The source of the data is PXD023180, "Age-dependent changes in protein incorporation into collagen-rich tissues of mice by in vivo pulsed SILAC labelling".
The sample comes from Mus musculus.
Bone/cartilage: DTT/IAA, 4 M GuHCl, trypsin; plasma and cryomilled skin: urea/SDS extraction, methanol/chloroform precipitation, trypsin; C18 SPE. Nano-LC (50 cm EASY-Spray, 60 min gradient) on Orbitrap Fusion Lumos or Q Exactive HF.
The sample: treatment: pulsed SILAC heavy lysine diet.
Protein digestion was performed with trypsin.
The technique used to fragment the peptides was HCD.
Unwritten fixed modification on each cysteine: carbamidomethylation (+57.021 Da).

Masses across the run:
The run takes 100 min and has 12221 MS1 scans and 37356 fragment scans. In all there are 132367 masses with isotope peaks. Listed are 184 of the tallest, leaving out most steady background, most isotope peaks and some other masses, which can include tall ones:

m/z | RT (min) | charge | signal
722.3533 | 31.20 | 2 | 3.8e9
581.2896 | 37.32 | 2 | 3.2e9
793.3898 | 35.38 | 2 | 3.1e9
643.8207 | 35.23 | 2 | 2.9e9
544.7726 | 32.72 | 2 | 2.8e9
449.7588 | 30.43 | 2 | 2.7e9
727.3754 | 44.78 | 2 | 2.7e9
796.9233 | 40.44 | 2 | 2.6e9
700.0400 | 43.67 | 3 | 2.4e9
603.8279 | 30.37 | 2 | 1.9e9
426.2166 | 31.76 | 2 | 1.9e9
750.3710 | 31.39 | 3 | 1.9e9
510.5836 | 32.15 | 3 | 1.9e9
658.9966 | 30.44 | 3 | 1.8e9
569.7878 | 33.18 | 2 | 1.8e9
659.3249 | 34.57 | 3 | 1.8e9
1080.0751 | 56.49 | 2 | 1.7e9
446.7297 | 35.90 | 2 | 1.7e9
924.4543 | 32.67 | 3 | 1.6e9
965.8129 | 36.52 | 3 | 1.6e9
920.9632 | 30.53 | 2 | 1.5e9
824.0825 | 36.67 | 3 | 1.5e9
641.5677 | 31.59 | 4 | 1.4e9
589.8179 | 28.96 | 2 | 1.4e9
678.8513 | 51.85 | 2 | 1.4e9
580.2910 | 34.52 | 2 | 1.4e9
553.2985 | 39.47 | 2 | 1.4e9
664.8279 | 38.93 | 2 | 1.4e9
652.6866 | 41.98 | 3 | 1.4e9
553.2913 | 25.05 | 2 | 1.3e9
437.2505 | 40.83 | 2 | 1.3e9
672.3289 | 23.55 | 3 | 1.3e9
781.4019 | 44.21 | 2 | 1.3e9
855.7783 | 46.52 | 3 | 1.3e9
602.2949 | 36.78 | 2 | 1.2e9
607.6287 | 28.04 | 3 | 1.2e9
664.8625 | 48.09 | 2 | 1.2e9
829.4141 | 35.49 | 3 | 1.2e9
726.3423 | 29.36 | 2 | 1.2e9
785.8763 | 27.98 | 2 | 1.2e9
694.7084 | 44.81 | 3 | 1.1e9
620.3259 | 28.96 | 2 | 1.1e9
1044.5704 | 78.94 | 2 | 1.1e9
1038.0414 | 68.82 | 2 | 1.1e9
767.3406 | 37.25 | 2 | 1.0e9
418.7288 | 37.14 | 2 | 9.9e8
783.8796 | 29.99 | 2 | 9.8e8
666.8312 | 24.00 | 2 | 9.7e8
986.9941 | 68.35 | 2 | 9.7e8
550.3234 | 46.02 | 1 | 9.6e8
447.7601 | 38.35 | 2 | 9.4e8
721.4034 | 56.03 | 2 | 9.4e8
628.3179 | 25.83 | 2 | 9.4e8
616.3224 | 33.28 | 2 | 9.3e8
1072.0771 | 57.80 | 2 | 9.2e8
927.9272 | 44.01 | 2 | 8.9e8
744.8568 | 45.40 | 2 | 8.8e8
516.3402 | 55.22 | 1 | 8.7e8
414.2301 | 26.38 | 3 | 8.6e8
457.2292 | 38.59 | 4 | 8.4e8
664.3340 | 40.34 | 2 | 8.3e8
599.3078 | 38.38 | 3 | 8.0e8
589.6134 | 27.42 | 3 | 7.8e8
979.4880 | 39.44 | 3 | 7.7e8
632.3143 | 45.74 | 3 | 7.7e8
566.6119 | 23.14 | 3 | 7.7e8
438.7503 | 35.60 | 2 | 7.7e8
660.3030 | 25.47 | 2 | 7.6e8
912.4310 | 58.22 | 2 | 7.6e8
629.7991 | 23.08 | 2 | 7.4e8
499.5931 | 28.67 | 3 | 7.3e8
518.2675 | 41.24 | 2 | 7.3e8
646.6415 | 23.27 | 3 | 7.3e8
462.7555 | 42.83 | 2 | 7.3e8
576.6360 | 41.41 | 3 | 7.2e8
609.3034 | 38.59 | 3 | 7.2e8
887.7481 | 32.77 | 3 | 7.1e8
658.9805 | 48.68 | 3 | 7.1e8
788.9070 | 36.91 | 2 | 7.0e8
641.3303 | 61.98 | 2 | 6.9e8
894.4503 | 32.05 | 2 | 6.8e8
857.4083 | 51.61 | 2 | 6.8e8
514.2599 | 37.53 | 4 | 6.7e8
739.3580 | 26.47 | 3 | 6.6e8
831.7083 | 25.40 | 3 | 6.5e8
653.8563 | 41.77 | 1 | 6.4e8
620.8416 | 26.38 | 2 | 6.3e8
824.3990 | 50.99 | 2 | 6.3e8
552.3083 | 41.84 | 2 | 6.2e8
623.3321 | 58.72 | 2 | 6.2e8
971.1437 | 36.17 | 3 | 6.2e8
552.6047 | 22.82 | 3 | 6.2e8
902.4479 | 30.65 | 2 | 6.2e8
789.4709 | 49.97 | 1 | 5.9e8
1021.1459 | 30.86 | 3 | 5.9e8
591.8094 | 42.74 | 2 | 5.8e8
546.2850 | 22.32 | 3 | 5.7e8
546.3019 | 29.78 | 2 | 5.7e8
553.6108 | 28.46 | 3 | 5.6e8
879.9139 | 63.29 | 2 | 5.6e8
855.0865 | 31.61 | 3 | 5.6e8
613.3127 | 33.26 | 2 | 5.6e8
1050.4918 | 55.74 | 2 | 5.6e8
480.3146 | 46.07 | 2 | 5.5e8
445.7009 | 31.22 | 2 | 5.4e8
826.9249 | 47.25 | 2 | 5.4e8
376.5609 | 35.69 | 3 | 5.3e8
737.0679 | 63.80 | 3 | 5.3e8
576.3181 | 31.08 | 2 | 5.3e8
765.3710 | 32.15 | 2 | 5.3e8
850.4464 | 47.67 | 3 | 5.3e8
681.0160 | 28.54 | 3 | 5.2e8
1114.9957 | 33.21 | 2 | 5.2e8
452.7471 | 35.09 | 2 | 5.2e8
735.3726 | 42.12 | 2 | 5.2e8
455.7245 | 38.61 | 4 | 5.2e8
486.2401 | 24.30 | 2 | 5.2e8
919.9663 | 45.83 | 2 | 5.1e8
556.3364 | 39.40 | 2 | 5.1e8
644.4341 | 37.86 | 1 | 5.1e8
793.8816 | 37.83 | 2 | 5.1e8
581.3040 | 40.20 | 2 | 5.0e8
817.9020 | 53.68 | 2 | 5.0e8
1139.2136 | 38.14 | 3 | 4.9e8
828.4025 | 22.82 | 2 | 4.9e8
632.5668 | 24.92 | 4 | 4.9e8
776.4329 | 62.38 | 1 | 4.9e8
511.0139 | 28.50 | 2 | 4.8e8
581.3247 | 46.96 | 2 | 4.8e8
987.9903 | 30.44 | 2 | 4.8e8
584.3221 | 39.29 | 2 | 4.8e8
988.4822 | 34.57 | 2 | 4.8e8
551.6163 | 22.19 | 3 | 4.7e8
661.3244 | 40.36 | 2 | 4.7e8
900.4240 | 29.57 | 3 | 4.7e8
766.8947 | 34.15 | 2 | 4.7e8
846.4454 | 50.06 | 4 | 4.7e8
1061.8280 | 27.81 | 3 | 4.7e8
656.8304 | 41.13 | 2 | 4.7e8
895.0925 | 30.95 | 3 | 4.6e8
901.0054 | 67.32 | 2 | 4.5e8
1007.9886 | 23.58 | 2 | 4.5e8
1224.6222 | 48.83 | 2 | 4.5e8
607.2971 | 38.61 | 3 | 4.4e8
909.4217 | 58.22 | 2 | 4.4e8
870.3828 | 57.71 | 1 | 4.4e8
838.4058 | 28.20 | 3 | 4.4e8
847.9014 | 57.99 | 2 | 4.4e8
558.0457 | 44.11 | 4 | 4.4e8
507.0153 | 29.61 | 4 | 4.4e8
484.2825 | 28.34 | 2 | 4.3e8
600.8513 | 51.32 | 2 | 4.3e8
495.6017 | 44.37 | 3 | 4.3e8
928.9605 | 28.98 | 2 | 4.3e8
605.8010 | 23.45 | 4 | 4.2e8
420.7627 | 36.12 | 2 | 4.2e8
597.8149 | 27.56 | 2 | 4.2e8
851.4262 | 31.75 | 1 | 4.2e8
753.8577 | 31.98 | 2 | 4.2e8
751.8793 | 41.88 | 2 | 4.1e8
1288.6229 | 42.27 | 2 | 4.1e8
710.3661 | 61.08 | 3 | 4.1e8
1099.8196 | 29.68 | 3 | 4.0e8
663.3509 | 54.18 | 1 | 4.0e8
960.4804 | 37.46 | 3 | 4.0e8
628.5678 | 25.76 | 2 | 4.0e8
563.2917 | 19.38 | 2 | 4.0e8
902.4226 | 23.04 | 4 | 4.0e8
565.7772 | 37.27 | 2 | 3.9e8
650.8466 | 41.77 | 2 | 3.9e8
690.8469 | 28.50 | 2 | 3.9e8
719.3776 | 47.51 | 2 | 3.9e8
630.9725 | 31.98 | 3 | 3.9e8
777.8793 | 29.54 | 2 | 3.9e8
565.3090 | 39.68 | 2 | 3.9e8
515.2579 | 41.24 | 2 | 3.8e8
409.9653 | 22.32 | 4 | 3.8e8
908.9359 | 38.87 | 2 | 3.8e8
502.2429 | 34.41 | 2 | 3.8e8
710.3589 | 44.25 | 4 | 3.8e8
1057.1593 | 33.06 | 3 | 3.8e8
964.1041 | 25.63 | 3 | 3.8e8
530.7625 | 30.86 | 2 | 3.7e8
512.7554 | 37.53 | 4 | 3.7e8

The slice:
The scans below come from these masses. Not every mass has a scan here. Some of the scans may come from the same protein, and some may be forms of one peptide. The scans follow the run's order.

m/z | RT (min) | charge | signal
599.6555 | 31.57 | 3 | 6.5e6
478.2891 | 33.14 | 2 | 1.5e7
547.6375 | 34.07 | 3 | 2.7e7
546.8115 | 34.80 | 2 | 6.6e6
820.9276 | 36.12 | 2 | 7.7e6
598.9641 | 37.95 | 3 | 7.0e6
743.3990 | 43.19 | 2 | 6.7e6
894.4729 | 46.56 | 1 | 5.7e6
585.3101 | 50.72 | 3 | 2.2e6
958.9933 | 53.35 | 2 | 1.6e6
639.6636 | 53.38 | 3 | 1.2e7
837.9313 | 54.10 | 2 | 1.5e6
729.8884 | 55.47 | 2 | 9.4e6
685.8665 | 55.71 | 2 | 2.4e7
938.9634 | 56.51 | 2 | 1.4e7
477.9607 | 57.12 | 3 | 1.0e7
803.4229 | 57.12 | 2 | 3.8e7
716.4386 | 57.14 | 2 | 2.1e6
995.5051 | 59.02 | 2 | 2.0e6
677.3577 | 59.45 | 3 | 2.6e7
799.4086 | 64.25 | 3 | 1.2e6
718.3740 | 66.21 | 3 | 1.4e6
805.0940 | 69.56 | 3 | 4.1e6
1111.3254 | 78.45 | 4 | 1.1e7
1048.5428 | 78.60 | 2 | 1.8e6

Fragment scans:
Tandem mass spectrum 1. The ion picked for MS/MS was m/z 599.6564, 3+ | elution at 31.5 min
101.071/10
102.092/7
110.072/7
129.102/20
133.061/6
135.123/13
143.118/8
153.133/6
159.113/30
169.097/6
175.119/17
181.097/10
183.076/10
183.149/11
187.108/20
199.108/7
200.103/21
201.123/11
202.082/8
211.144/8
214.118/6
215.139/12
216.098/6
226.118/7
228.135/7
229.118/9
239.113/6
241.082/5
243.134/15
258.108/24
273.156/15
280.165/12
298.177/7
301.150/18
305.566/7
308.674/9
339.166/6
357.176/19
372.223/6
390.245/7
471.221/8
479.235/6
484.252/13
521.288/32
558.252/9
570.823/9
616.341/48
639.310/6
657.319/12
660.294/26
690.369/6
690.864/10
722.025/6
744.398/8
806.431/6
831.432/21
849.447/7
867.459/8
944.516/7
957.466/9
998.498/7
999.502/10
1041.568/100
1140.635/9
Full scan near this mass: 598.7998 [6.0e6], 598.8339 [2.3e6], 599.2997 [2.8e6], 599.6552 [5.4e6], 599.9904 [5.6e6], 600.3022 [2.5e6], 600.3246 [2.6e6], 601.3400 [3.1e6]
Match: VSGGVQEVPLSQPESKR, secure
Protein: Collagen alpha-3(VI) chain (Col6a3, E9PWQ3)
Peak identities: 101.071: immonium Q | 159.113: a2 | 169.097: b2-H2O | 175.119: y1 | 183.149: int. PL-CO | 187.108: b2 | 201.123: int. LS | 202.082: int. SGG | 211.144: int. PL | 214.118: int. GGV | 216.098: int. SQ | 226.118: b3-H2O | 228.135: int. VQ | 229.118: int. EV | 258.108: int. QE | 273.156: a4 | 280.165: int. PLS-H2O | 298.177: int. PLS | 301.150: b4 | 308.674: y5 2+ | 339.166: int. VQE-H2O | 357.176: int. VQE | 390.245: y3 | 521.288: y9 2+ | 570.823: y10 2+ | 616.341: y5 | 639.310: b7-H2O | 657.319: b7 | 690.369: y12-H2O 2+ | 690.864: y12-NH3 2+ | 744.398: y6 | 831.432: y7 | 849.447: y16 2+ | 944.516: y8 | 1041.568: y9 | 1140.635: y10

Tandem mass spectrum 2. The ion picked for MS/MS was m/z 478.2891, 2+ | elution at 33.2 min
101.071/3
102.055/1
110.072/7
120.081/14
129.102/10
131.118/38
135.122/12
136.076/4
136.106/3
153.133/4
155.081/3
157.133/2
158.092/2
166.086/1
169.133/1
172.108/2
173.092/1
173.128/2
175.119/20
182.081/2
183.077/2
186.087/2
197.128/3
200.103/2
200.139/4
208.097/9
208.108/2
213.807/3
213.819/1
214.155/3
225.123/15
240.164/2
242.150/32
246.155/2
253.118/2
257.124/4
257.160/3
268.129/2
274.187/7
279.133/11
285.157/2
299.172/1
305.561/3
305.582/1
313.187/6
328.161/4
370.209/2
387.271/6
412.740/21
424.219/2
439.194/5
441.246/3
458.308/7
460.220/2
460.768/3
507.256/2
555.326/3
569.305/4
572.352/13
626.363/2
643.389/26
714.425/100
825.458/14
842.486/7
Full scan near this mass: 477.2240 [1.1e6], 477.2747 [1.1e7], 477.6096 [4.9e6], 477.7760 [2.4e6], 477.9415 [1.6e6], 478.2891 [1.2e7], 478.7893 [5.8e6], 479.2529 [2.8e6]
Match: LQAANALVR, secure
Protein: Collagen alpha-3(VI) chain (Col6a3, E9PWQ3)
Peak identities: 101.071: immonium Q | 158.092: y1-NH3 | 172.108: int. QA-CO | 175.119: y1 | 186.087: int. AN | 200.103: int. QA | 214.155: a2 | 225.123: b2-NH3 | 242.150: b2 | 257.124: int. AAN | 257.160: y2-NH3 | 274.187: y2 | 299.172: int. NAL | 313.187: b3 | 328.161: int. AANA | 370.209: int. ANAL | 387.271: y3 | 458.308: y4 | 555.326: y5-NH3 | 569.305: b6 | 572.352: y5 | 626.363: y6-NH3 | 643.389: y6 | 714.425: y7 | 825.458: y8-NH3 | 842.486: y8

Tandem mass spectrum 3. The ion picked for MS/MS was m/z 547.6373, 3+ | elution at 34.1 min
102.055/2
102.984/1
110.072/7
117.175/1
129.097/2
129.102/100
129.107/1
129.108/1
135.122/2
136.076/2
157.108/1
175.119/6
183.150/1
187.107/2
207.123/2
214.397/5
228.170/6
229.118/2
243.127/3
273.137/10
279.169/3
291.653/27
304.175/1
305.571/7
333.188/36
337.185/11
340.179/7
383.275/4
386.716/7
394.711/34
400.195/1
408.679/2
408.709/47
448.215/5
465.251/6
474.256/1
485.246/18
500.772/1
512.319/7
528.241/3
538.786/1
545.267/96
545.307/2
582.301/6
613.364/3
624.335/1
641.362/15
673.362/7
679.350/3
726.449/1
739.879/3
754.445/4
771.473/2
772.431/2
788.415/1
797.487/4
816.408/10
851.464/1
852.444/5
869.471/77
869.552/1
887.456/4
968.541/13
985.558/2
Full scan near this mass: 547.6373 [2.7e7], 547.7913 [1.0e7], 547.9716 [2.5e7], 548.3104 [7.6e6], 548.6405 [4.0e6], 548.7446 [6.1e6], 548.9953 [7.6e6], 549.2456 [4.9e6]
Match: RIIEELDVKPDGTR, secure
Protein: Collagen alpha-3(VI) chain (Col6a3, E9PWQ3)
Peak identities: 102.055: immonium E | 157.108: y1-H2O | 175.119: y1 | 228.170: int. VK | 229.118: int. LD | 273.137: y5 2+ | 333.188: y3 | 337.185: y6 2+ | 383.275: b3 | 386.716: y7 2+ | 448.215: y4 | 500.772: y9 2+ | 512.319: b4 | 528.241: y5-NH3 | 545.267: y5 | 613.364: a5 | 624.335: b5-NH3 | 641.362: b5 | 673.362: y6 | 726.449: a6 | 754.445: b6 | 772.431: y7 | 851.464: b7-H2O | 852.444: b7-NH3 | 869.471: b7 | 887.456: y8 | 968.541: b8

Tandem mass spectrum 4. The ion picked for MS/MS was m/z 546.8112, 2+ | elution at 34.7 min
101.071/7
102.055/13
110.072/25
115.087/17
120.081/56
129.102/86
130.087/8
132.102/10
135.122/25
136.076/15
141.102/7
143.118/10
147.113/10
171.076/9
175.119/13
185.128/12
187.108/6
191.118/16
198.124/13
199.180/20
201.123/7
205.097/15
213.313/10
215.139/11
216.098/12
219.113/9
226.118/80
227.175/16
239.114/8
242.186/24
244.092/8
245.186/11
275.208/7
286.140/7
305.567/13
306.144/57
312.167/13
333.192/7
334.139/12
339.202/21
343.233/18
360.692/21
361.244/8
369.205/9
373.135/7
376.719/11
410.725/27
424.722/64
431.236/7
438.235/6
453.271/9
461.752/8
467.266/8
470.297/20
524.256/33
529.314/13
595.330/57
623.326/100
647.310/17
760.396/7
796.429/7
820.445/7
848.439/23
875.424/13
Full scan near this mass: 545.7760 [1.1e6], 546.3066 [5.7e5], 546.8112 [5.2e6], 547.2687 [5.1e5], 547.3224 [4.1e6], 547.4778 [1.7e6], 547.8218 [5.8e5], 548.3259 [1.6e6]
Match: TREHVPQLL, secure
Protein: Collagen alpha-3(VI) chain (Col6a3, E9PWQ3)
Peak identities: 101.071: immonium Q | 102.055: immonium E | 110.072: immonium H | 132.102: y1 | 227.175: y2-H2O | 245.186: y2 | 312.167: b5 2+ | 339.202: int. PQL | 360.692: b6 2+ | 424.722: b7 2+ | 453.271: y4-NH3 | 470.297: y4 | 524.256: b4 | 595.330: a5 | 623.326: b5 | 820.445: a7 | 848.439: b7

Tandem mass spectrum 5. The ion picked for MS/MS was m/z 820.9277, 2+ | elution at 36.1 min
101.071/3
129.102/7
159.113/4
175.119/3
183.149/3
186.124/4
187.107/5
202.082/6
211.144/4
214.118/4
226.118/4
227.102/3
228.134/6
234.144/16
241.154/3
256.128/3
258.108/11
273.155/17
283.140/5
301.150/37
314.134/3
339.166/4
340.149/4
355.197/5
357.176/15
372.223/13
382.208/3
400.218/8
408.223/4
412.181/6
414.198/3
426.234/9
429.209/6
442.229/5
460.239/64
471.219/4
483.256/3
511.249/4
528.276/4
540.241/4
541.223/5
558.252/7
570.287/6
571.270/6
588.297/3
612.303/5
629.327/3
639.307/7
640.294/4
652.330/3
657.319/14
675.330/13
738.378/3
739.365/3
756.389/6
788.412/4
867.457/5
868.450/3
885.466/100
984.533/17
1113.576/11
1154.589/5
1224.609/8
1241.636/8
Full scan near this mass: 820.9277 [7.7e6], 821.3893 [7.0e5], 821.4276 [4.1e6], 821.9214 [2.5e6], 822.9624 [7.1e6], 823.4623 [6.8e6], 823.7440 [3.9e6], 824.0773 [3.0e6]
Compared with scan 1, this peptide measures about 156.11 Da lighter. Shared peaks include that scan's b2, b4 and b7. Shifted by that mass: that scan's y3 to 234.144 (y2 here), y5 to 460.239 (y4 here), y6 to 588.297 (y5 here), y7 to 675.330 (y6 here), y8 to 788.412 (y7 here).
Match: VSGGVQEVPLSQPESK, secure
Protein: Collagen alpha-3(VI) chain (Col6a3, E9PWQ3)
Peak identities: 101.071: immonium Q | 129.102: y1-H2O | 159.113: a2 | 183.149: int. PL-CO | 187.107: b2 | 202.082: int. SGG | 211.144: int. PL | 214.118: int. GGV | 226.118: b3-H2O | 227.102: int. PE | 228.134: int. VQ | 234.144: y2 | 258.108: int. QE | 273.155: a4 | 283.140: b4-H2O | 301.150: b4 | 314.134: int. PES | 339.166: int. VQE-H2O | 357.176: int. VQE | 372.223: a5 | 382.208: b5-H2O | 400.218: b5 | 414.198: int. GVQE | 426.234: int. PLSQ | 442.229: y4-H2O | 460.239: y4 | 511.249: b6-NH3 | 528.276: b6 | 570.287: y5-H2O | 571.270: y5-NH3 | 588.297: y5 | 629.327: a7 | 639.307: b7-H2O | 640.294: b7-NH3 | 652.330: int. PLSQPE | 657.319: b7 | 675.330: y6 | 738.378: b8-H2O | 739.365: b8-NH3 | 756.389: b8 | 788.412: y7 | 867.457: y8-H2O | 885.466: y8 | 984.533: y9 | 1113.576: y10 | 1224.609: y11-NH3 | 1241.636: y11

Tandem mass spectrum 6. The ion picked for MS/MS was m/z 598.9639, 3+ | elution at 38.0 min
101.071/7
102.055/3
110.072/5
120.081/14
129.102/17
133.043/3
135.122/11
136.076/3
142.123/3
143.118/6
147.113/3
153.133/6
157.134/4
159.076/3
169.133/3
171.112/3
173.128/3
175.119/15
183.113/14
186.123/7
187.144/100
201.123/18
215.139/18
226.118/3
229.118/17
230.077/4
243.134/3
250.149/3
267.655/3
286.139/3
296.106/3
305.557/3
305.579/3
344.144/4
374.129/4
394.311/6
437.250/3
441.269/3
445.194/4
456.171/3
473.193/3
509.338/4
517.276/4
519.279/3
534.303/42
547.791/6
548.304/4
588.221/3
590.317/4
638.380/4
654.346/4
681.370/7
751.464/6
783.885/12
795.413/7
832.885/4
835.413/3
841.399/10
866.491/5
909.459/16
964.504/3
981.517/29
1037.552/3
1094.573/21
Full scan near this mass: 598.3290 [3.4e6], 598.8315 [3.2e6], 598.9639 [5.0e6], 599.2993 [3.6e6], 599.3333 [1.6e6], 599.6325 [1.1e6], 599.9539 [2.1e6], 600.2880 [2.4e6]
Match: LDGSDNVGKNNFPYVR, secure
Protein: Collagen alpha-3(VI) chain (Col6a3, E9PWQ3)
Peak identities: 120.081: immonium F | 136.076: immonium Y | 175.119: y1 | 201.123: a2 | 229.118: b2 | 267.655: y4 2+ | 286.139: b3 | 374.129: int. GSDN | 437.250: y3 | 517.276: y4-NH3 | 519.279: y8 2+ | 534.303: y4 | 547.791: y9 2+ | 654.346: y11 2+ | 681.370: y5 | 783.885: y14 2+ | 795.413: y6 | 832.885: y15-NH3 2+ | 841.399: y15 2+ | 909.459: y7 | 1037.552: y8 | 1094.573: y9

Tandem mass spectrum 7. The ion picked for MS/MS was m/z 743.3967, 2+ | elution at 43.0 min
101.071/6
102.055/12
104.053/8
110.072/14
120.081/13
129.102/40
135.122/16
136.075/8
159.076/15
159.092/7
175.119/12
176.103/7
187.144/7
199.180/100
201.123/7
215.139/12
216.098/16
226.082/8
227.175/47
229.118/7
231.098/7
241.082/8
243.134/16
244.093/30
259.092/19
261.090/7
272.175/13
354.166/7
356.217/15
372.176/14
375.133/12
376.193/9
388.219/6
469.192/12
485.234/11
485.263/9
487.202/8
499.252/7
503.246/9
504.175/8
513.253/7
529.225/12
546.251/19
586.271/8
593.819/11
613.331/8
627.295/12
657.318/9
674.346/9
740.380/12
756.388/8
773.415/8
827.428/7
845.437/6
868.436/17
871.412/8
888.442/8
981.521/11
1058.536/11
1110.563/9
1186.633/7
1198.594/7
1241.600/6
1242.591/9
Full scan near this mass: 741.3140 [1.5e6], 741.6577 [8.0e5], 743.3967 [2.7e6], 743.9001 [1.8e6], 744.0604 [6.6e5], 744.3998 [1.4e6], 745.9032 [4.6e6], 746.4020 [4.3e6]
Match: IIEELDVKPDGTR[+0.9840], probable
Protein: Collagen alpha-3(VI) chain (Col6a3, E9PWQ3)
Peak identities: 102.055: immonium E | 159.076: y1-NH3 | 176.103: y1 | 199.180: a2 | 227.175: b2 | 354.166: int. IEE-H2O | 356.217: b3 | 372.176: int. IEE | 485.263: b4 | 487.202: int. EELD | 529.225: y5-NH3 | 546.251: y5 | 657.318: y6-NH3 | 674.346: y6 | 756.388: y7-NH3 | 773.415: y7 | 871.412: y8-NH3 | 888.442: y8 | 1241.600: y11-H2O | 1242.591: y11-NH3

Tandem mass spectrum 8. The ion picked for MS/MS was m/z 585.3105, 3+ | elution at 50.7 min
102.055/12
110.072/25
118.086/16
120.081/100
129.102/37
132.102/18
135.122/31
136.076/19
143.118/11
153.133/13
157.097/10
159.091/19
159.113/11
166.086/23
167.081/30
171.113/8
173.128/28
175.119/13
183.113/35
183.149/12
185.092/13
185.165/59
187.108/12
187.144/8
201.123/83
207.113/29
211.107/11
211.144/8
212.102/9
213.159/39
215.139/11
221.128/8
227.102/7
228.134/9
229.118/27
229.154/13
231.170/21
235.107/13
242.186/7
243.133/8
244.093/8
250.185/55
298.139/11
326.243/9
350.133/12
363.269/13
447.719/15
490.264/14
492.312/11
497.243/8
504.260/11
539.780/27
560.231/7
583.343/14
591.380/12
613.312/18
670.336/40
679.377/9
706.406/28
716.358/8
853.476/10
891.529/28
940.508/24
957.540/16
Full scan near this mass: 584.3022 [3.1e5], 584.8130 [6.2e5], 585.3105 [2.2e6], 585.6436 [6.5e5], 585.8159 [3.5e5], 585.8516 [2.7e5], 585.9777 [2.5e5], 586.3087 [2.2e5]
Match: ADKAELEHIAFNPSLV, probable
Protein: Collagen alpha-3(VI) chain (Col6a3, E9PWQ3)
Peak identities: 102.055: immonium E | 110.072: immonium H | 118.086: y1 | 120.081: immonium F | 185.092: b4-NH3 2+ | 213.159: y2-H2O | 231.170: y2 | 298.139: b3-NH3 | 447.719: b8 2+ | 504.260: b9 2+ | 539.780: b10 2+ | 613.312: b11 2+ | 670.336: b12 2+

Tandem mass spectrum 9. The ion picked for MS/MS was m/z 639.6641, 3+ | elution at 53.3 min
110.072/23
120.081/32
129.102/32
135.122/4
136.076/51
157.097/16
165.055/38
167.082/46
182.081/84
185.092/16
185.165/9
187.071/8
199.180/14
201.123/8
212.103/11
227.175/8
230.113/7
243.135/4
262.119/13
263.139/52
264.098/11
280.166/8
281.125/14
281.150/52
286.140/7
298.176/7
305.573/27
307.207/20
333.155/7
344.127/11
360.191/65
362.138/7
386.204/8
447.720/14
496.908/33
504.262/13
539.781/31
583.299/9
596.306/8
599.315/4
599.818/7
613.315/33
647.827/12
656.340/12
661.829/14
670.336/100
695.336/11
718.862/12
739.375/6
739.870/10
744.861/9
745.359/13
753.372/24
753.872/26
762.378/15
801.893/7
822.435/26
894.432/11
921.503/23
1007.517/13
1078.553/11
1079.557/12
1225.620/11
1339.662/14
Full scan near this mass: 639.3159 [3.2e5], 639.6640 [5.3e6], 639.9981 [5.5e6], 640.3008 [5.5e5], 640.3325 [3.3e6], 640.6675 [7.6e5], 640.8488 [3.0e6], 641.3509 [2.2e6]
Compared with scan 8, this peptide measures about 163.06 Da heavier. The peaks in common include that scan's b8 2+, b9 2+, b10 2+, b11 2+ and b12 2+. Moved by the same mass: that scan's y1 to 281.150 (y2 here).
Match: ADKAELEHIAFNPSLVY, secure
Protein: Collagen alpha-3(VI) chain (Col6a3, E9PWQ3)
Peak identities: 110.072: immonium H | 120.081: immonium F | 136.076: immonium Y | 182.081: y1 | 185.092: b4-NH3 2+ | 187.071: b2 | 201.123: int. SL | 212.103: int. NP | 243.135: int. EL | 262.119: int. FN | 263.139: y2-H2O | 280.166: int. PSL-H2O | 281.150: y2 | 298.176: int. PSL | 333.155: int. AFN | 386.204: b4 | 447.720: b8 2+ | 504.262: b9 2+ | 539.781: b10 2+ | 613.315: b11 2+ | 661.829: b12-NH3 2+ | 670.336: b12 2+ | 718.862: b13 2+ | 753.372: b14-H2O 2+ | 753.872: b14-NH3 2+ | 762.378: b14 2+ | 894.432: b8 | 1007.517: b9 | 1078.553: b10 | 1079.557: b10 M+1 | 1225.620: b11 | 1339.662: b12

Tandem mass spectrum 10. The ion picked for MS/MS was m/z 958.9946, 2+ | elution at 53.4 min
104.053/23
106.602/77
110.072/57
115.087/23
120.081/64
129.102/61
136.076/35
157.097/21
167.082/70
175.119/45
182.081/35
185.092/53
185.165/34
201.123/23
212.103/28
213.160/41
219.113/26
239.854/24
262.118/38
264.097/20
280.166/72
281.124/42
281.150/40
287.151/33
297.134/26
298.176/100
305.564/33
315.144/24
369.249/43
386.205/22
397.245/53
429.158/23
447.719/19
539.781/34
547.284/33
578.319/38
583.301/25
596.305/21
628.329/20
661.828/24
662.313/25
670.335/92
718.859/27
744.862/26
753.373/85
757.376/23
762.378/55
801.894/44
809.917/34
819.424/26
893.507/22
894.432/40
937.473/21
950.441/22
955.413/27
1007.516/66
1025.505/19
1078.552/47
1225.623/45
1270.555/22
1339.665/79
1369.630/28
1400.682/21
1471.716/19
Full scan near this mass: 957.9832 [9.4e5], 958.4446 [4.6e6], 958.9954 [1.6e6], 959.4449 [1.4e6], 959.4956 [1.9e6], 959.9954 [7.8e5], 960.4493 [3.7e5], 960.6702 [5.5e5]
Same neutral mass as scan 9, in a different charge state and at about the same time. Shared peaks include scan 9's b10 2+, b11, b12, b12 2+, b13 2+, b14 2+, y1 and y2.
Match: ADKAELEHIAFNPSLVY, secure
Protein: Collagen alpha-3(VI) chain (Col6a3, E9PWQ3)
Peak identities: 110.072: immonium H | 120.081: immonium F | 136.076: immonium Y | 157.097: int. PS-CO | 167.082: int. PS-H2O | 182.081: y1 | 185.092: int. PS | 185.165: int. LV-CO | 201.123: int. SL | 212.103: int. NP | 213.160: int. LV | 219.113: int. AF | 262.118: int. FN | 280.166: int. PSL-H2O | 281.150: y2 | 298.176: int. PSL | 386.205: b4 | 397.245: int. PSLV | 447.719: b8 2+ | 539.781: b10 2+ | 578.319: y5 | 628.329: b6 | 661.828: b12-NH3 2+ | 670.335: b12 2+ | 718.859: b13 2+ | 753.373: b14-H2O 2+ | 757.376: b7 | 762.378: b14 2+ | 809.917: b15-H2O 2+ | 894.432: b8 | 1007.516: b9 | 1078.552: b10 | 1225.623: b11 | 1339.665: b12

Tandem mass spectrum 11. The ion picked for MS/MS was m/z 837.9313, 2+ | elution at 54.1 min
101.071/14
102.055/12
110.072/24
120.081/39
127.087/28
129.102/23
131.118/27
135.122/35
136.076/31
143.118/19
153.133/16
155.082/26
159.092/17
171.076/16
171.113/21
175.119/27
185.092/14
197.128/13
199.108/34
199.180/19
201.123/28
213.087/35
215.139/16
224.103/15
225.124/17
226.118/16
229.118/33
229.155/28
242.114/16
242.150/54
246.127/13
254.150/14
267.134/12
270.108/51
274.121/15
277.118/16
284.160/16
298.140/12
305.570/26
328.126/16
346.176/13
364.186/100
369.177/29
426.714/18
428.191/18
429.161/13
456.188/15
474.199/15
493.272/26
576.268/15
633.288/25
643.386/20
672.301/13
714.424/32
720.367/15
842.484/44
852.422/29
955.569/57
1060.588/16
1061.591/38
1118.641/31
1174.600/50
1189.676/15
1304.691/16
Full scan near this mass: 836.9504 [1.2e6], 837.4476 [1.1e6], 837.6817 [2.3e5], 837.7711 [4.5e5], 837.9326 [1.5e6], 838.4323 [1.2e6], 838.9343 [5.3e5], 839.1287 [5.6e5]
Against scan 2, the neutral mass is about 719.28 Da heavier. Shared peaks include that scan's y1, y6, y7 and y8.
Match: GPSEDAYLQAANALVR, probable
Protein: Collagen alpha-3(VI) chain (Col6a3, E9PWQ3)
Peak identities: 101.071: immonium Q | 102.055: immonium E | 127.087: a2 | 136.076: immonium Y | 155.082: b2 | 175.119: y1 | 224.103: b3-H2O | 242.114: b3 | 429.161: int. PSED | 643.386: y6 | 714.424: y7 | 842.484: y8 | 955.569: y9 | 1118.641: y10 | 1189.676: y11 | 1304.691: y12

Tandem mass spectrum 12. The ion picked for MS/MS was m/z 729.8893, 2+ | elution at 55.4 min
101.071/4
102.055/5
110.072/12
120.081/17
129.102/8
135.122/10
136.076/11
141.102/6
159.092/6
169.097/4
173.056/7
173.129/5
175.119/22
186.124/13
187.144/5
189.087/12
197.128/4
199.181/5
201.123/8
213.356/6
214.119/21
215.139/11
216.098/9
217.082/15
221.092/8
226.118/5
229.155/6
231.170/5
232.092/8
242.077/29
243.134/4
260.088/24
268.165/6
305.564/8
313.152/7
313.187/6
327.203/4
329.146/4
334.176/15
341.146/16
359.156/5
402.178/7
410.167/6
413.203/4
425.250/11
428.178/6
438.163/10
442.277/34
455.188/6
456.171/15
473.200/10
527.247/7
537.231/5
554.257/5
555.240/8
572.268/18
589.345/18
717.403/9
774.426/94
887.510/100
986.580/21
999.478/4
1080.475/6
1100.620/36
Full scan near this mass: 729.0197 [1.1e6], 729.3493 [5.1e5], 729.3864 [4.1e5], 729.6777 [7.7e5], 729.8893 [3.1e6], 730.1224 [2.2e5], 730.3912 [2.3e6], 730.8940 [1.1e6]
Match: DGSVNVLGQFPAVR, secure
Protein: Collagen alpha-3(VI) chain (Col6a3, E9PWQ3)
Peak identities: 101.071: immonium Q | 120.081: immonium F | 141.102: int. PA-CO | 169.097: int. PA | 173.056: b2 | 175.119: y1 | 186.124: int. VN-CO | 214.119: int. VN | 232.092: a3 | 242.077: b3-H2O | 260.088: b3 | 268.165: int. PAV | 313.187: int. VNV | 327.203: int. NVL | 341.146: b4-H2O | 359.156: b4 | 425.250: y4-NH3 | 442.277: y4 | 455.188: b5-H2O | 456.171: b5-NH3 | 473.200: b5 | 554.257: b6-H2O | 555.240: b6-NH3 | 572.268: b6 | 589.345: y5 | 717.403: y6 | 774.426: y7 | 887.510: y8 | 986.580: y9 | 1100.620: y10

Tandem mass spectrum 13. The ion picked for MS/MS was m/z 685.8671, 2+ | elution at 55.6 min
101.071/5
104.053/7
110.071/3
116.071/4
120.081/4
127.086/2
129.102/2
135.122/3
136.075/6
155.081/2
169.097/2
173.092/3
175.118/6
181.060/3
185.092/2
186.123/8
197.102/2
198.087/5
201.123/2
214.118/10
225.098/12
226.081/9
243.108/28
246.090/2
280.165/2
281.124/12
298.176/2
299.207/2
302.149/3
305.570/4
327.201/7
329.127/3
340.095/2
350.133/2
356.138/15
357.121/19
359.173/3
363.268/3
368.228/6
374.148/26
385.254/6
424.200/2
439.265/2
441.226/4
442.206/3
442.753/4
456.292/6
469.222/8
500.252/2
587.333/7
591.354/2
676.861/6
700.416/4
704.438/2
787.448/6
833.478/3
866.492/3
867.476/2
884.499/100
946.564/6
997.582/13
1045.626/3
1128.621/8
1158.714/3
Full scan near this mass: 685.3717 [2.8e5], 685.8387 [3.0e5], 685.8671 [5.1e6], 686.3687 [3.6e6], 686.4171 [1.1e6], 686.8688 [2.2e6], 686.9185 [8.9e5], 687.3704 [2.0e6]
Match: QNMLPSLMAPLR, secure
Protein: Collagen alpha-3(VI) chain (Col6a3, E9PWQ3)
Peak identities: 101.071: a1 | 104.053: immonium M | 169.097: int. AP | 175.118: y1 | 185.092: int. PS | 201.123: int. SL | 225.098: b2-H2O | 226.081: b2-NH3 | 243.108: b2 | 246.090: int. NM | 280.165: int. LPS-H2O | 298.176: int. LPS | 356.138: b3-H2O | 357.121: b3-NH3 | 359.173: int. NML | 368.228: y3-NH3 | 374.148: b3 | 385.254: y3 | 439.265: y4-NH3 | 442.753: y8 2+ | 456.292: y4 | 469.222: b4-H2O | 500.252: int. PSLMA | 587.333: y5 | 676.861: precursor-H2O 2+ | 700.416: y6 | 787.448: y7 | 866.492: y8-H2O | 867.476: y8-NH3 | 884.499: y8 | 997.582: y9 | 1128.621: y10

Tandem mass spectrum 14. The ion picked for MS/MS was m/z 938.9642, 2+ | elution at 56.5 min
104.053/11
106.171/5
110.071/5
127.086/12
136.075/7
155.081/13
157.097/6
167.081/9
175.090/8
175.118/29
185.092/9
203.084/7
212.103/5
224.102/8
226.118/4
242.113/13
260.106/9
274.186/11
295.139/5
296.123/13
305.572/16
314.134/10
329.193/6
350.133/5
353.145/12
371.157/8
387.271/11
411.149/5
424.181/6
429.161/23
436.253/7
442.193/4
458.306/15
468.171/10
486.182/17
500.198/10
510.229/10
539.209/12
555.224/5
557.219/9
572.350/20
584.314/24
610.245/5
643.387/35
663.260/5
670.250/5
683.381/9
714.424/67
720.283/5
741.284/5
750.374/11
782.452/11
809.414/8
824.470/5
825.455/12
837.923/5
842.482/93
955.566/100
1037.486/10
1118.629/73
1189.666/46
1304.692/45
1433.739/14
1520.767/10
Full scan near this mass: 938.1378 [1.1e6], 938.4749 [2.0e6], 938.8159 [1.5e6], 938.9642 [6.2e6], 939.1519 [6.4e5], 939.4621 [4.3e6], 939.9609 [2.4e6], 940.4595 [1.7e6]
Against scan 11, this peptide measures about 202.07 Da heavier. Recurring here: scan 11's y1, y6, y7, y8, y9, y10, y11 and y12.
Match: MAGPSEDAYLQAANALVR, secure
Protein: Collagen alpha-3(VI) chain (Col6a3, E9PWQ3)
Peak identities: 104.053: immonium M | 127.086: int. GP-CO | 136.075: immonium Y | 155.081: int. GP | 157.097: int. PS-CO | 167.081: int. PS-H2O | 175.090: a2 | 175.118: y1 | 185.092: int. PS | 203.084: b2 | 224.102: int. GPS-H2O | 226.118: int. AGP | 242.113: int. GPS | 260.106: b3 | 274.186: y2 | 296.123: int. PSE-H2O | 314.134: int. PSE | 350.133: int. DAY | 371.157: int. GPSE | 387.271: y3 | 429.161: int. PSED | 458.306: y4 | 500.198: int. PSEDA | 555.224: b6-H2O | 572.350: y5 | 643.387: y6 | 663.260: int. PSEDAY | 670.250: b7-H2O | 714.424: y7 | 741.284: b8-H2O | 809.414: y15 2+ | 825.455: y8-NH3 | 837.923: y16 2+ | 842.482: y8 | 955.566: y9 | 1118.629: y10 | 1189.666: y11 | 1304.692: y12 | 1433.739: y13 | 1520.767: y14

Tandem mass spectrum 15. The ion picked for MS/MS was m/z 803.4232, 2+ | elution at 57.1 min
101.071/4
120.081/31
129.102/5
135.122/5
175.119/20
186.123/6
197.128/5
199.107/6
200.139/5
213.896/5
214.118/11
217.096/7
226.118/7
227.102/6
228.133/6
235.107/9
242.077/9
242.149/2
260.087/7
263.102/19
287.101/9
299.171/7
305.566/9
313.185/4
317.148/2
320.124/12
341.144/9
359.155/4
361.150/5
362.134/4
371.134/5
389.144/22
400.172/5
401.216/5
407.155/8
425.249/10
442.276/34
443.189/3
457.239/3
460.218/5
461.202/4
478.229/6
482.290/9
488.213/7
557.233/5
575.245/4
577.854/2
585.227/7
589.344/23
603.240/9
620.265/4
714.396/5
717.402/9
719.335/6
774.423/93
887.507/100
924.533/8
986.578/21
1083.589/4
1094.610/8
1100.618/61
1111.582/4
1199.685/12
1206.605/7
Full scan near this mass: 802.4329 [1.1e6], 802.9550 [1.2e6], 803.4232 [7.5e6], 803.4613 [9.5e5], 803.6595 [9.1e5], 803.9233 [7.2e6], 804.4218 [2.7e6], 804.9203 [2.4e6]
Against scan 12, this peptide measures about 147.07 Da heavier. Shared peaks include that scan's y1, y4, y5, y6, y7, y8, y9 and y10. Shifted by that mass: that scan's b2 to 320.124 (b3 here), b3 to 407.155 (b4 here), b5 to 620.265 (b6 here), b6 to 719.335 (b7 here).
Match: FDGSVNVLGQFPAVR, secure
Protein: Collagen alpha-3(VI) chain (Col6a3, E9PWQ3)
Peak identities: 101.071: immonium Q | 120.081: immonium F | 175.119: y1 | 186.123: int. VN-CO | 214.118: int. VN | 235.107: a2 | 242.077: int. DGS-H2O | 260.087: int. DGS | 263.102: b2 | 299.171: int. LGQ | 313.185: int. VNV | 320.124: b3 | 359.155: int. DGSV | 389.144: b4-H2O | 407.155: b4 | 425.249: y4-NH3 | 442.276: y4 | 488.213: b5-H2O | 589.344: y5 | 603.240: b6-NH3 | 620.265: b6 | 717.402: y6 | 719.335: b7 | 774.423: y7 | 887.507: y8 | 986.578: y9 | 1083.589: y10-NH3 | 1100.618: y10 | 1199.685: y11

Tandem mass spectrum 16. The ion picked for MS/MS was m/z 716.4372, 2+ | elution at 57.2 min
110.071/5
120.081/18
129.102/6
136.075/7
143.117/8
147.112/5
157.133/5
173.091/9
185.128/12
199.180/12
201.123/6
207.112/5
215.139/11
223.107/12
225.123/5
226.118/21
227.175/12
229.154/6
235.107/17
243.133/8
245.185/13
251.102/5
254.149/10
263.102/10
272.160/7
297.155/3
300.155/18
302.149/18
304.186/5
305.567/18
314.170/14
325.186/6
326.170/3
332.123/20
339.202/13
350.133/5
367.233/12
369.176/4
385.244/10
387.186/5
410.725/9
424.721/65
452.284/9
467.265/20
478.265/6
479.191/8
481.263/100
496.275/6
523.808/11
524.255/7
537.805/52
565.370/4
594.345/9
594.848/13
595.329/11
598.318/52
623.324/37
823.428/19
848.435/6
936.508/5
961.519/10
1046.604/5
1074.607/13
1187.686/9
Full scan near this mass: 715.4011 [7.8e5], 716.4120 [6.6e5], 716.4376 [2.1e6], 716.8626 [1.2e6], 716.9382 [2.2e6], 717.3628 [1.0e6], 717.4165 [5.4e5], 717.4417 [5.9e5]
Against scan 4, this peptide measures about 339.25 Da heavier. Recurring here: that scan's b4, b5, b7, b7 2+ and y2.
Match: TREHVPQLLLLL, secure
Protein: Collagen alpha-3(VI) chain (Col6a3, E9PWQ3)
Peak identities: 110.071: immonium H | 227.175: y2-H2O | 245.185: y2 | 325.186: int. VPQ | 339.202: int. PQL | 424.721: b7 2+ | 452.284: int. PQLL | 481.263: b8 2+ | 524.255: b4 | 537.805: b9 2+ | 565.370: int. PQLLL | 594.345: b10 2+ | 595.329: a5 | 623.324: b5 | 848.435: b7 | 961.519: b8 | 1046.604: a9 | 1074.607: b9 | 1187.686: b10

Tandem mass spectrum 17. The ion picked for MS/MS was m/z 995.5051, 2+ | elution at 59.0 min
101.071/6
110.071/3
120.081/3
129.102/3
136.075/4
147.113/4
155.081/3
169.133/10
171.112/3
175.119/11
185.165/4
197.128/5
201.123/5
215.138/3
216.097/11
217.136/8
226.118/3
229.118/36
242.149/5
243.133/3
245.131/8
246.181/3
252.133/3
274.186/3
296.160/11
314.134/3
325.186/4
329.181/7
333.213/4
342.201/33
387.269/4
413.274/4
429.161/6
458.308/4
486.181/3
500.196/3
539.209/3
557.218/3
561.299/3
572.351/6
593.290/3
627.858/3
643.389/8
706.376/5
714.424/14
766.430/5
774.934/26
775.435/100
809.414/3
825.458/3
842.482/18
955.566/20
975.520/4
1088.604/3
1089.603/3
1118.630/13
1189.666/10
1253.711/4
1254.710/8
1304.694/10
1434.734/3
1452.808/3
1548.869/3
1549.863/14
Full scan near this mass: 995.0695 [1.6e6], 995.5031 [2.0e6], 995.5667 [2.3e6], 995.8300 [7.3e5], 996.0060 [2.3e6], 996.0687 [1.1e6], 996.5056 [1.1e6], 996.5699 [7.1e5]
Compared with scan 14, the neutral mass is about 113.08 Da heavier. Shared peaks include that scan's y6, y7, y8, y9, y10, y11, y12 and y15 2+.
Match: LMAGPSEDAYLQAANALVR, secure
Protein: Collagen alpha-3(VI) chain (Col6a3, E9PWQ3)
Peak identities: 101.071: immonium Q | 136.075: immonium Y | 175.119: y1 | 217.136: a2 | 226.118: int. AGP | 245.131: b2 | 274.186: y2 | 314.134: int. PSE | 387.269: y3 | 429.161: int. PSED | 458.308: y4 | 500.196: int. PSEDA | 572.351: y5 | 643.389: y6 | 714.424: y7 | 809.414: y15 2+ | 825.458: y8-NH3 | 842.482: y8 | 955.566: y9 | 1118.630: y10 | 1189.666: y11 | 1304.694: y12

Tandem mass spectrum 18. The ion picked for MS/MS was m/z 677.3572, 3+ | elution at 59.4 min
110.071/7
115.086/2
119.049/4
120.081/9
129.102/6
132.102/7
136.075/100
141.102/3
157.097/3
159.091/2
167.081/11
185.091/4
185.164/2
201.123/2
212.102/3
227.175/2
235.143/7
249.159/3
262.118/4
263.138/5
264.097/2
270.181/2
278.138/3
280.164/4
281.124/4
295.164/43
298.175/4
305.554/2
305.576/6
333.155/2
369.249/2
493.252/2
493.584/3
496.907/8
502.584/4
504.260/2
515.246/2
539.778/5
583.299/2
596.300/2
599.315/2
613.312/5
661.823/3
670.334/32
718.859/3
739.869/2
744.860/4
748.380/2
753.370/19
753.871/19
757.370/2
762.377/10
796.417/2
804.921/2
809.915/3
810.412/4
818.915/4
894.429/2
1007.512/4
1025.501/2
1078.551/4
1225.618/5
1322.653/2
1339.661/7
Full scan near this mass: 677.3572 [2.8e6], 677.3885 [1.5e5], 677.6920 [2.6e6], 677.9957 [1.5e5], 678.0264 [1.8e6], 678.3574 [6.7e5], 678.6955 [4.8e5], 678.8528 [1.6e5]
Against scan 10, this peptide measures about 113.08 Da heavier. The peaks in common include scan 10's b9, b10, b10 2+, b11, b12, b12 2+, b13 2+ and b14 2+. Moved by the same mass, divided by the ion's charge: that scan's b8 2+ to 504.260 (b9 2+ here), y1 to 295.164 (y2 here).
Match: ADKAELEHIAFNPSLVYL, secure
Protein: Collagen alpha-3(VI) chain (Col6a3, E9PWQ3)
Peak identities: 110.071: immonium H | 120.081: immonium F | 132.102: y1 | 136.075: immonium Y | 185.091: b4-NH3 2+ | 201.123: int. SL | 212.102: int. NP | 235.143: int. VY-CO | 262.118: int. FN | 263.138: int. VY | 280.164: int. PSL-H2O | 295.164: y2 | 298.175: int. PSL | 333.155: int. AFN | 504.260: b9 2+ | 515.246: b5 | 539.778: b10 2+ | 613.312: b11 2+ | 661.823: b12-NH3 2+ | 670.334: b12 2+ | 718.859: b13 2+ | 753.370: b14-H2O 2+ | 753.871: b14-H2O 2+ M+1 | 757.370: b7 | 762.377: b14 2+ | 809.915: b15-H2O 2+ | 810.412: b15-H2O 2+ M+1 | 818.915: b15 2+ | 894.429: b8 | 1007.512: b9 | 1078.551: b10 | 1225.618: b11 | 1339.661: b12

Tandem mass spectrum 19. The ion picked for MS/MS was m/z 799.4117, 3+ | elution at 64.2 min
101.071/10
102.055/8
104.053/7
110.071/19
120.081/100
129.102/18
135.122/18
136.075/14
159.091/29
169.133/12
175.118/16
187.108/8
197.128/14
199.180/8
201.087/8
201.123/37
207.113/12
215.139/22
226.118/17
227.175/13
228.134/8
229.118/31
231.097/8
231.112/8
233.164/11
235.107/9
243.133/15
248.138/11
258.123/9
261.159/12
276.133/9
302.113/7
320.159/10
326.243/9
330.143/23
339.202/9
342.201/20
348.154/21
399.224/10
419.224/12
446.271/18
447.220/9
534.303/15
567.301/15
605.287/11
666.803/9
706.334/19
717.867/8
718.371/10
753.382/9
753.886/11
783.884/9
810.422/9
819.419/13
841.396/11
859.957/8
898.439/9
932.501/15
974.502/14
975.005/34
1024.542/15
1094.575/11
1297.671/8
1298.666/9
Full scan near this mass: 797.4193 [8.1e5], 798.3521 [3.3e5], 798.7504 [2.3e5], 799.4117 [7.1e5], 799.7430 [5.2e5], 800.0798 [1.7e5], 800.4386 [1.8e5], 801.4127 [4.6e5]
Against scan 6, this peptide measures about 601.34 Da heavier. Shared peaks include that scan's y1, y4, y9, y14 2+ and y15 2+.
Match: DIIFLLDGSDNVGKNNFPYVR, probable
Protein: Collagen alpha-3(VI) chain (Col6a3, E9PWQ3)
Peak identities: 120.081: immonium F | 136.075: immonium Y | 175.118: y1 | 201.123: a2 | 229.118: b2 | 342.201: b3 | 399.224: int. LLDG | 534.303: y4 | 783.884: y14 2+ | 841.396: y15 2+ | 1094.575: y9

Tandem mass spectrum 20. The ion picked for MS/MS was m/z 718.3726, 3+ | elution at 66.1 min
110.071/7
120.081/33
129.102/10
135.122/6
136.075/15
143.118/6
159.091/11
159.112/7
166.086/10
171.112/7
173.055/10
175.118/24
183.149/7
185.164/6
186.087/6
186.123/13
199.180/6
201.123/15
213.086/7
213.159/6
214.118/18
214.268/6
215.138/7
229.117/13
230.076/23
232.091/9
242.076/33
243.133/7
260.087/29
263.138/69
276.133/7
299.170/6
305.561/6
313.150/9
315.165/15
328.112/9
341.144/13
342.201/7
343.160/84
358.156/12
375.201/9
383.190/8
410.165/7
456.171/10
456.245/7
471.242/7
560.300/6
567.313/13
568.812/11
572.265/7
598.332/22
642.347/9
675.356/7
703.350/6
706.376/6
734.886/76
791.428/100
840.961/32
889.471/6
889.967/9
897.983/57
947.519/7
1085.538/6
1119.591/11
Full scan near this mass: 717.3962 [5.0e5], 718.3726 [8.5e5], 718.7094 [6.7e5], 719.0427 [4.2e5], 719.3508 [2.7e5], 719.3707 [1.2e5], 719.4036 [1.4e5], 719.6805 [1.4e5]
Compared with scan 12, this peptide measures about 694.33 Da heavier. The peaks in common include that scan's b2, b3, b6 and y1.
Match: DGSVNVLGQFPAVRDFLYR, secure
Protein: Collagen alpha-3(VI) chain (Col6a3, E9PWQ3)
Peak identities: 120.081: immonium F | 136.075: immonium Y | 143.118: int. LG-CO | 171.112: int. LG | 173.055: b2 | 175.118: y1 | 185.164: int. VL-CO | 186.087: int. GQ | 186.123: int. VN-CO | 213.159: int. VL | 214.118: int. VN | 232.091: a3 | 242.076: b3-H2O | 260.087: b3 | 276.133: int. QF | 299.170: int. LGQ | 341.144: b4-H2O | 456.171: b5-NH3 | 560.300: y9-NH3 2+ | 568.812: y9 2+ | 572.265: b6 | 598.332: y4 | 642.347: y10 2+ | 706.376: y11 2+ | 734.886: y12 2+ | 791.428: y13 2+ | 840.961: y14 2+ | 889.471: y15-NH3 2+ | 889.967: y15-NH3 2+ M+1 | 897.983: y15 2+ | 947.519: y16 2+ | 1119.591: y9-NH3

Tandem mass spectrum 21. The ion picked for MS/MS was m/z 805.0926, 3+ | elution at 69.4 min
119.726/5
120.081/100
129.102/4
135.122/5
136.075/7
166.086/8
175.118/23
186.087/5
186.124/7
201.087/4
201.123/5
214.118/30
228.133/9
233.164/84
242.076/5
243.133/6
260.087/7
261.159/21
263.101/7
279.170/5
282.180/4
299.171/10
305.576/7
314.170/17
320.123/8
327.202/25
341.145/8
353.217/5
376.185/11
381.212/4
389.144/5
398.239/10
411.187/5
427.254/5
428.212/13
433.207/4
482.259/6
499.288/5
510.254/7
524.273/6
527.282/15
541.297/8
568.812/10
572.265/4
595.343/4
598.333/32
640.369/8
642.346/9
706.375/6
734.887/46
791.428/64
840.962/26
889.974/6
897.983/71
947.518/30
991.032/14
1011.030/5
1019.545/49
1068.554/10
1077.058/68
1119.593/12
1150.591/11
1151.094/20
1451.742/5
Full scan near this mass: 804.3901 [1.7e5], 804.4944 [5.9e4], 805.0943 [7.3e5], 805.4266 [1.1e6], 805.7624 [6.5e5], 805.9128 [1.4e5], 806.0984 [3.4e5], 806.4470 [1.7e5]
Compared with scan 20, this peptide measures about 260.16 Da heavier. Shared peaks include scan 20's y9 2+, y10 2+, y11 2+, y12 2+, y13 2+, y14 2+, y15 2+ and y16 2+. Shifted by that mass: that scan's b2 to 433.207 (b4 here).
Match: LFDGSVNVLGQFPAVRDFLYR, secure
Protein: Collagen alpha-3(VI) chain (Col6a3, E9PWQ3)
Peak identities: 120.081: immonium F | 136.075: immonium Y | 175.118: y1 | 186.087: int. GQ | 186.124: int. VN-CO | 214.118: int. VN | 233.164: a2 | 242.076: int. DGS-H2O | 260.087: int. DGS | 261.159: b2 | 263.101: int. FD | 299.171: int. LGQ | 320.123: int. FDG | 327.202: int. NVL | 376.185: b3 | 398.239: int. VLGQ | 433.207: b4 | 568.812: y9 2+ | 598.333: y4 | 642.346: y10 2+ | 706.375: y11 2+ | 734.887: y12 2+ | 791.428: y13 2+ | 840.962: y14 2+ | 897.983: y15 2+ | 947.518: y16 2+ | 991.032: y17 2+ | 1011.030: y18-NH3 2+ | 1019.545: y18 2+ | 1068.554: y19-NH3 2+ | 1077.058: y19 2+ | 1119.593: y9-NH3 | 1150.591: y20 2+ | 1151.094: y20 2+ M+1 | 1451.742: y12-NH3

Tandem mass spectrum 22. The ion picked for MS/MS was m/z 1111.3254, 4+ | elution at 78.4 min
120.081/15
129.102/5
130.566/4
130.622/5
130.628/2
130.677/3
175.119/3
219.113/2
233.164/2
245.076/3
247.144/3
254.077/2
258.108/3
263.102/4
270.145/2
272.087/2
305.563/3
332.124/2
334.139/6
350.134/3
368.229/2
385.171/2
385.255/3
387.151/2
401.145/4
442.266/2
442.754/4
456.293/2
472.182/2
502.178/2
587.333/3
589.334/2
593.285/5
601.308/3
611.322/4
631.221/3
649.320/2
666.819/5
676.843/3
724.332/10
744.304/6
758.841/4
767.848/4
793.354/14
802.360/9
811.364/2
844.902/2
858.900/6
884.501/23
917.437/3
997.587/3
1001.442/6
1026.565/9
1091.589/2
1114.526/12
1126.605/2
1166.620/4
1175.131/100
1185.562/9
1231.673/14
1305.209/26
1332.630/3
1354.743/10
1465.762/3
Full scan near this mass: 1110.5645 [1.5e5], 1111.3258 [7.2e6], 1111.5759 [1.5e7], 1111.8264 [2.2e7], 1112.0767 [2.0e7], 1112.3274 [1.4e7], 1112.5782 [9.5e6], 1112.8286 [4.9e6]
Relative to scan 13, this peptide measures about 3071.55 Da heavier. The peaks in common include scan 13's y1, y3, y4, y5, y8, y8 2+ and y9.
Match: AADEDELKEIAFDSSLVFIPAEFRPAPLQNMLPSLMAPLR, secure
Protein: Collagen alpha-3(VI) chain (Col6a3, E9PWQ3)
Peak identities: 120.081: immonium F | 175.119: y1 | 219.113: int. AF | 245.076: int. DE | 247.144: int. VF | 258.108: b3 | 263.102: int. FD | 332.124: int. FDS-H2O | 334.139: int. AFD | 350.134: int. FDS | 368.229: y3-NH3 | 385.255: y3 | 387.151: b4 | 442.266: int. KEIA | 442.754: y8 2+ | 456.293: y4 | 502.178: b5 | 587.333: y5 | 593.285: b11 2+ | 601.308: int. PAEFR | 631.221: b6 | 666.819: b12 2+ | 724.332: b13 2+ | 744.304: b7 | 758.841: b14-H2O 2+ | 767.848: b14 2+ | 802.360: b15-H2O 2+ | 811.364: b15 2+ | 858.900: b16-H2O 2+ | 884.501: y8 | 917.437: b17 2+ | 997.587: y9 | 1001.442: b9 | 1026.565: y18 2+ | 1114.526: b10 | 1126.605: y20 2+ | 1166.620: y21-NH3 2+ | 1175.131: y21 2+ | 1185.562: b11 | 1231.673: y22 2+ | 1305.209: y23 2+ | 1332.630: b12 | 1354.743: y24 2+

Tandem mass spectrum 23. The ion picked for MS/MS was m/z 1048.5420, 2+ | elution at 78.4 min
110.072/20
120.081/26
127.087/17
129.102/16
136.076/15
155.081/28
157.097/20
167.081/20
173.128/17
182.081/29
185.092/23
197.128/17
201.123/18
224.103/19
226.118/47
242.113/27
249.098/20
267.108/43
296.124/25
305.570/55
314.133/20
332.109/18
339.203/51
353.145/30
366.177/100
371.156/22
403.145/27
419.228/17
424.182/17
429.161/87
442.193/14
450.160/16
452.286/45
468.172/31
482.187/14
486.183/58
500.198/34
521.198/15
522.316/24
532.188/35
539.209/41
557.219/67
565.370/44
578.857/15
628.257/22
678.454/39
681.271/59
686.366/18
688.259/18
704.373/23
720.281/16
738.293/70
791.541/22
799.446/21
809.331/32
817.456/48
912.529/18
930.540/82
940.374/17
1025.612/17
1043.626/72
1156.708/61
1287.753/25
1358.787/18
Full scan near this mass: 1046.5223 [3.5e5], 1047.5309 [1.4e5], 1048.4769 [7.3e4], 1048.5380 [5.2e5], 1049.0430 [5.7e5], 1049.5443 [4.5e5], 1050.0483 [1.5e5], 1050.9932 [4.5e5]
Match: EHVPQLLLLLMAGPSEDAY, secure
Protein: Collagen alpha-3(VI) chain (Col6a3, E9PWQ3)
Peak identities: 110.072: immonium H | 127.087: int. GP-CO | 136.076: immonium Y | 155.081: int. GP | 157.097: int. PS-CO | 167.081: int. PS-H2O | 182.081: y1 | 185.092: int. PS | 197.128: int. VP | 224.103: int. GPS-H2O | 226.118: int. PQ | 242.113: int. GPS | 249.098: b2-H2O | 267.108: b2 | 296.124: int. PSE-H2O | 314.133: int. PSE | 332.109: int. SED | 339.203: int. PQL | 366.177: b3 | 371.156: int. GPSE | 403.145: int. SEDA | 429.161: int. PSED | 452.286: int. PQLL | 500.198: int. PSEDA | 522.316: b9 2+ | 565.370: int. PQLLL | 578.857: b10 2+ | 678.454: int. PQLLLL | 681.271: y6 | 686.366: b6-H2O | 704.373: b6 | 720.281: y7-H2O | 738.293: y7 | 799.446: b7-H2O | 809.331: y8 | 817.456: b7 | 912.529: b8-H2O | 930.540: b8 | 940.374: y9 | 1025.612: b9-H2O | 1043.626: b9 | 1156.708: b10 | 1287.753: b11 | 1358.787: b12

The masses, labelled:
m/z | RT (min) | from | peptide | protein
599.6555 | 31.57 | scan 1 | VSGGVQEVPLSQPESKR | Col6a3
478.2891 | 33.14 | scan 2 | LQAANALVR | Col6a3
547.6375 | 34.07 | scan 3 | RIIEELDVKPDGTR | Col6a3
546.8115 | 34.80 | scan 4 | TREHVPQLL | Col6a3
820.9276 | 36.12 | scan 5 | VSGGVQEVPLSQPESK | Col6a3
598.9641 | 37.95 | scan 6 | LDGSDNVGKNNFPYVR | Col6a3
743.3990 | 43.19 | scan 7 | IIEELDVKPDGTR[+0.9840] | Col6a3
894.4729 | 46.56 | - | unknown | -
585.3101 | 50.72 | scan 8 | ADKAELEHIAFNPSLV | Col6a3
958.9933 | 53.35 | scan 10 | ADKAELEHIAFNPSLVY | Col6a3
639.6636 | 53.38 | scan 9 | ADKAELEHIAFNPSLVY | Col6a3
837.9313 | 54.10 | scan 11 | GPSEDAYLQAANALVR | Col6a3
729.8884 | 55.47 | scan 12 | DGSVNVLGQFPAVR | Col6a3
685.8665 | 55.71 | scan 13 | QNMLPSLMAPLR | Col6a3
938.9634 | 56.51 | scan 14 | MAGPSEDAYLQAANALVR | Col6a3
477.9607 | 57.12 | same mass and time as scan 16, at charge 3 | TREHVPQLLLLL | Col6a3
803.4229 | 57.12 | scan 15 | FDGSVNVLGQFPAVR | Col6a3
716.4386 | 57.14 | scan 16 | TREHVPQLLLLL | Col6a3
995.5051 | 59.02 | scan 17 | LMAGPSEDAYLQAANALVR | Col6a3
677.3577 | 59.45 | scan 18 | ADKAELEHIAFNPSLVYL | Col6a3
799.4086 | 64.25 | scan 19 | DIIFLLDGSDNVGKNNFPYVR | Col6a3
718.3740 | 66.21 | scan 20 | DGSVNVLGQFPAVRDFLYR | Col6a3
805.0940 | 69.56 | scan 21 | LFDGSVNVLGQFPAVRDFLYR | Col6a3
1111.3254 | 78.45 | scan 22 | AADEDELKEIAFDSSLVFIPAEFRPAPLQNMLPSLMAPLR | Col6a3
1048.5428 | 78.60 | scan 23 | EHVPQLLLLLMAGPSEDAY | Col6a3

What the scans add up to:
- Scans 1, 2, 3, 4, 5, 6, 7, 8, 9, 10, 11, 12, 13, 14, 15, 16, 17, 18, 19, 20, 21, 22 and 23: 22 peptides of Collagen alpha-3(VI) chain (Col6a3, E9PWQ3). These scans cover residues 585-624, 638-658, 738-767, 780-797, 819-835 and 840-873 of its 3284 residues.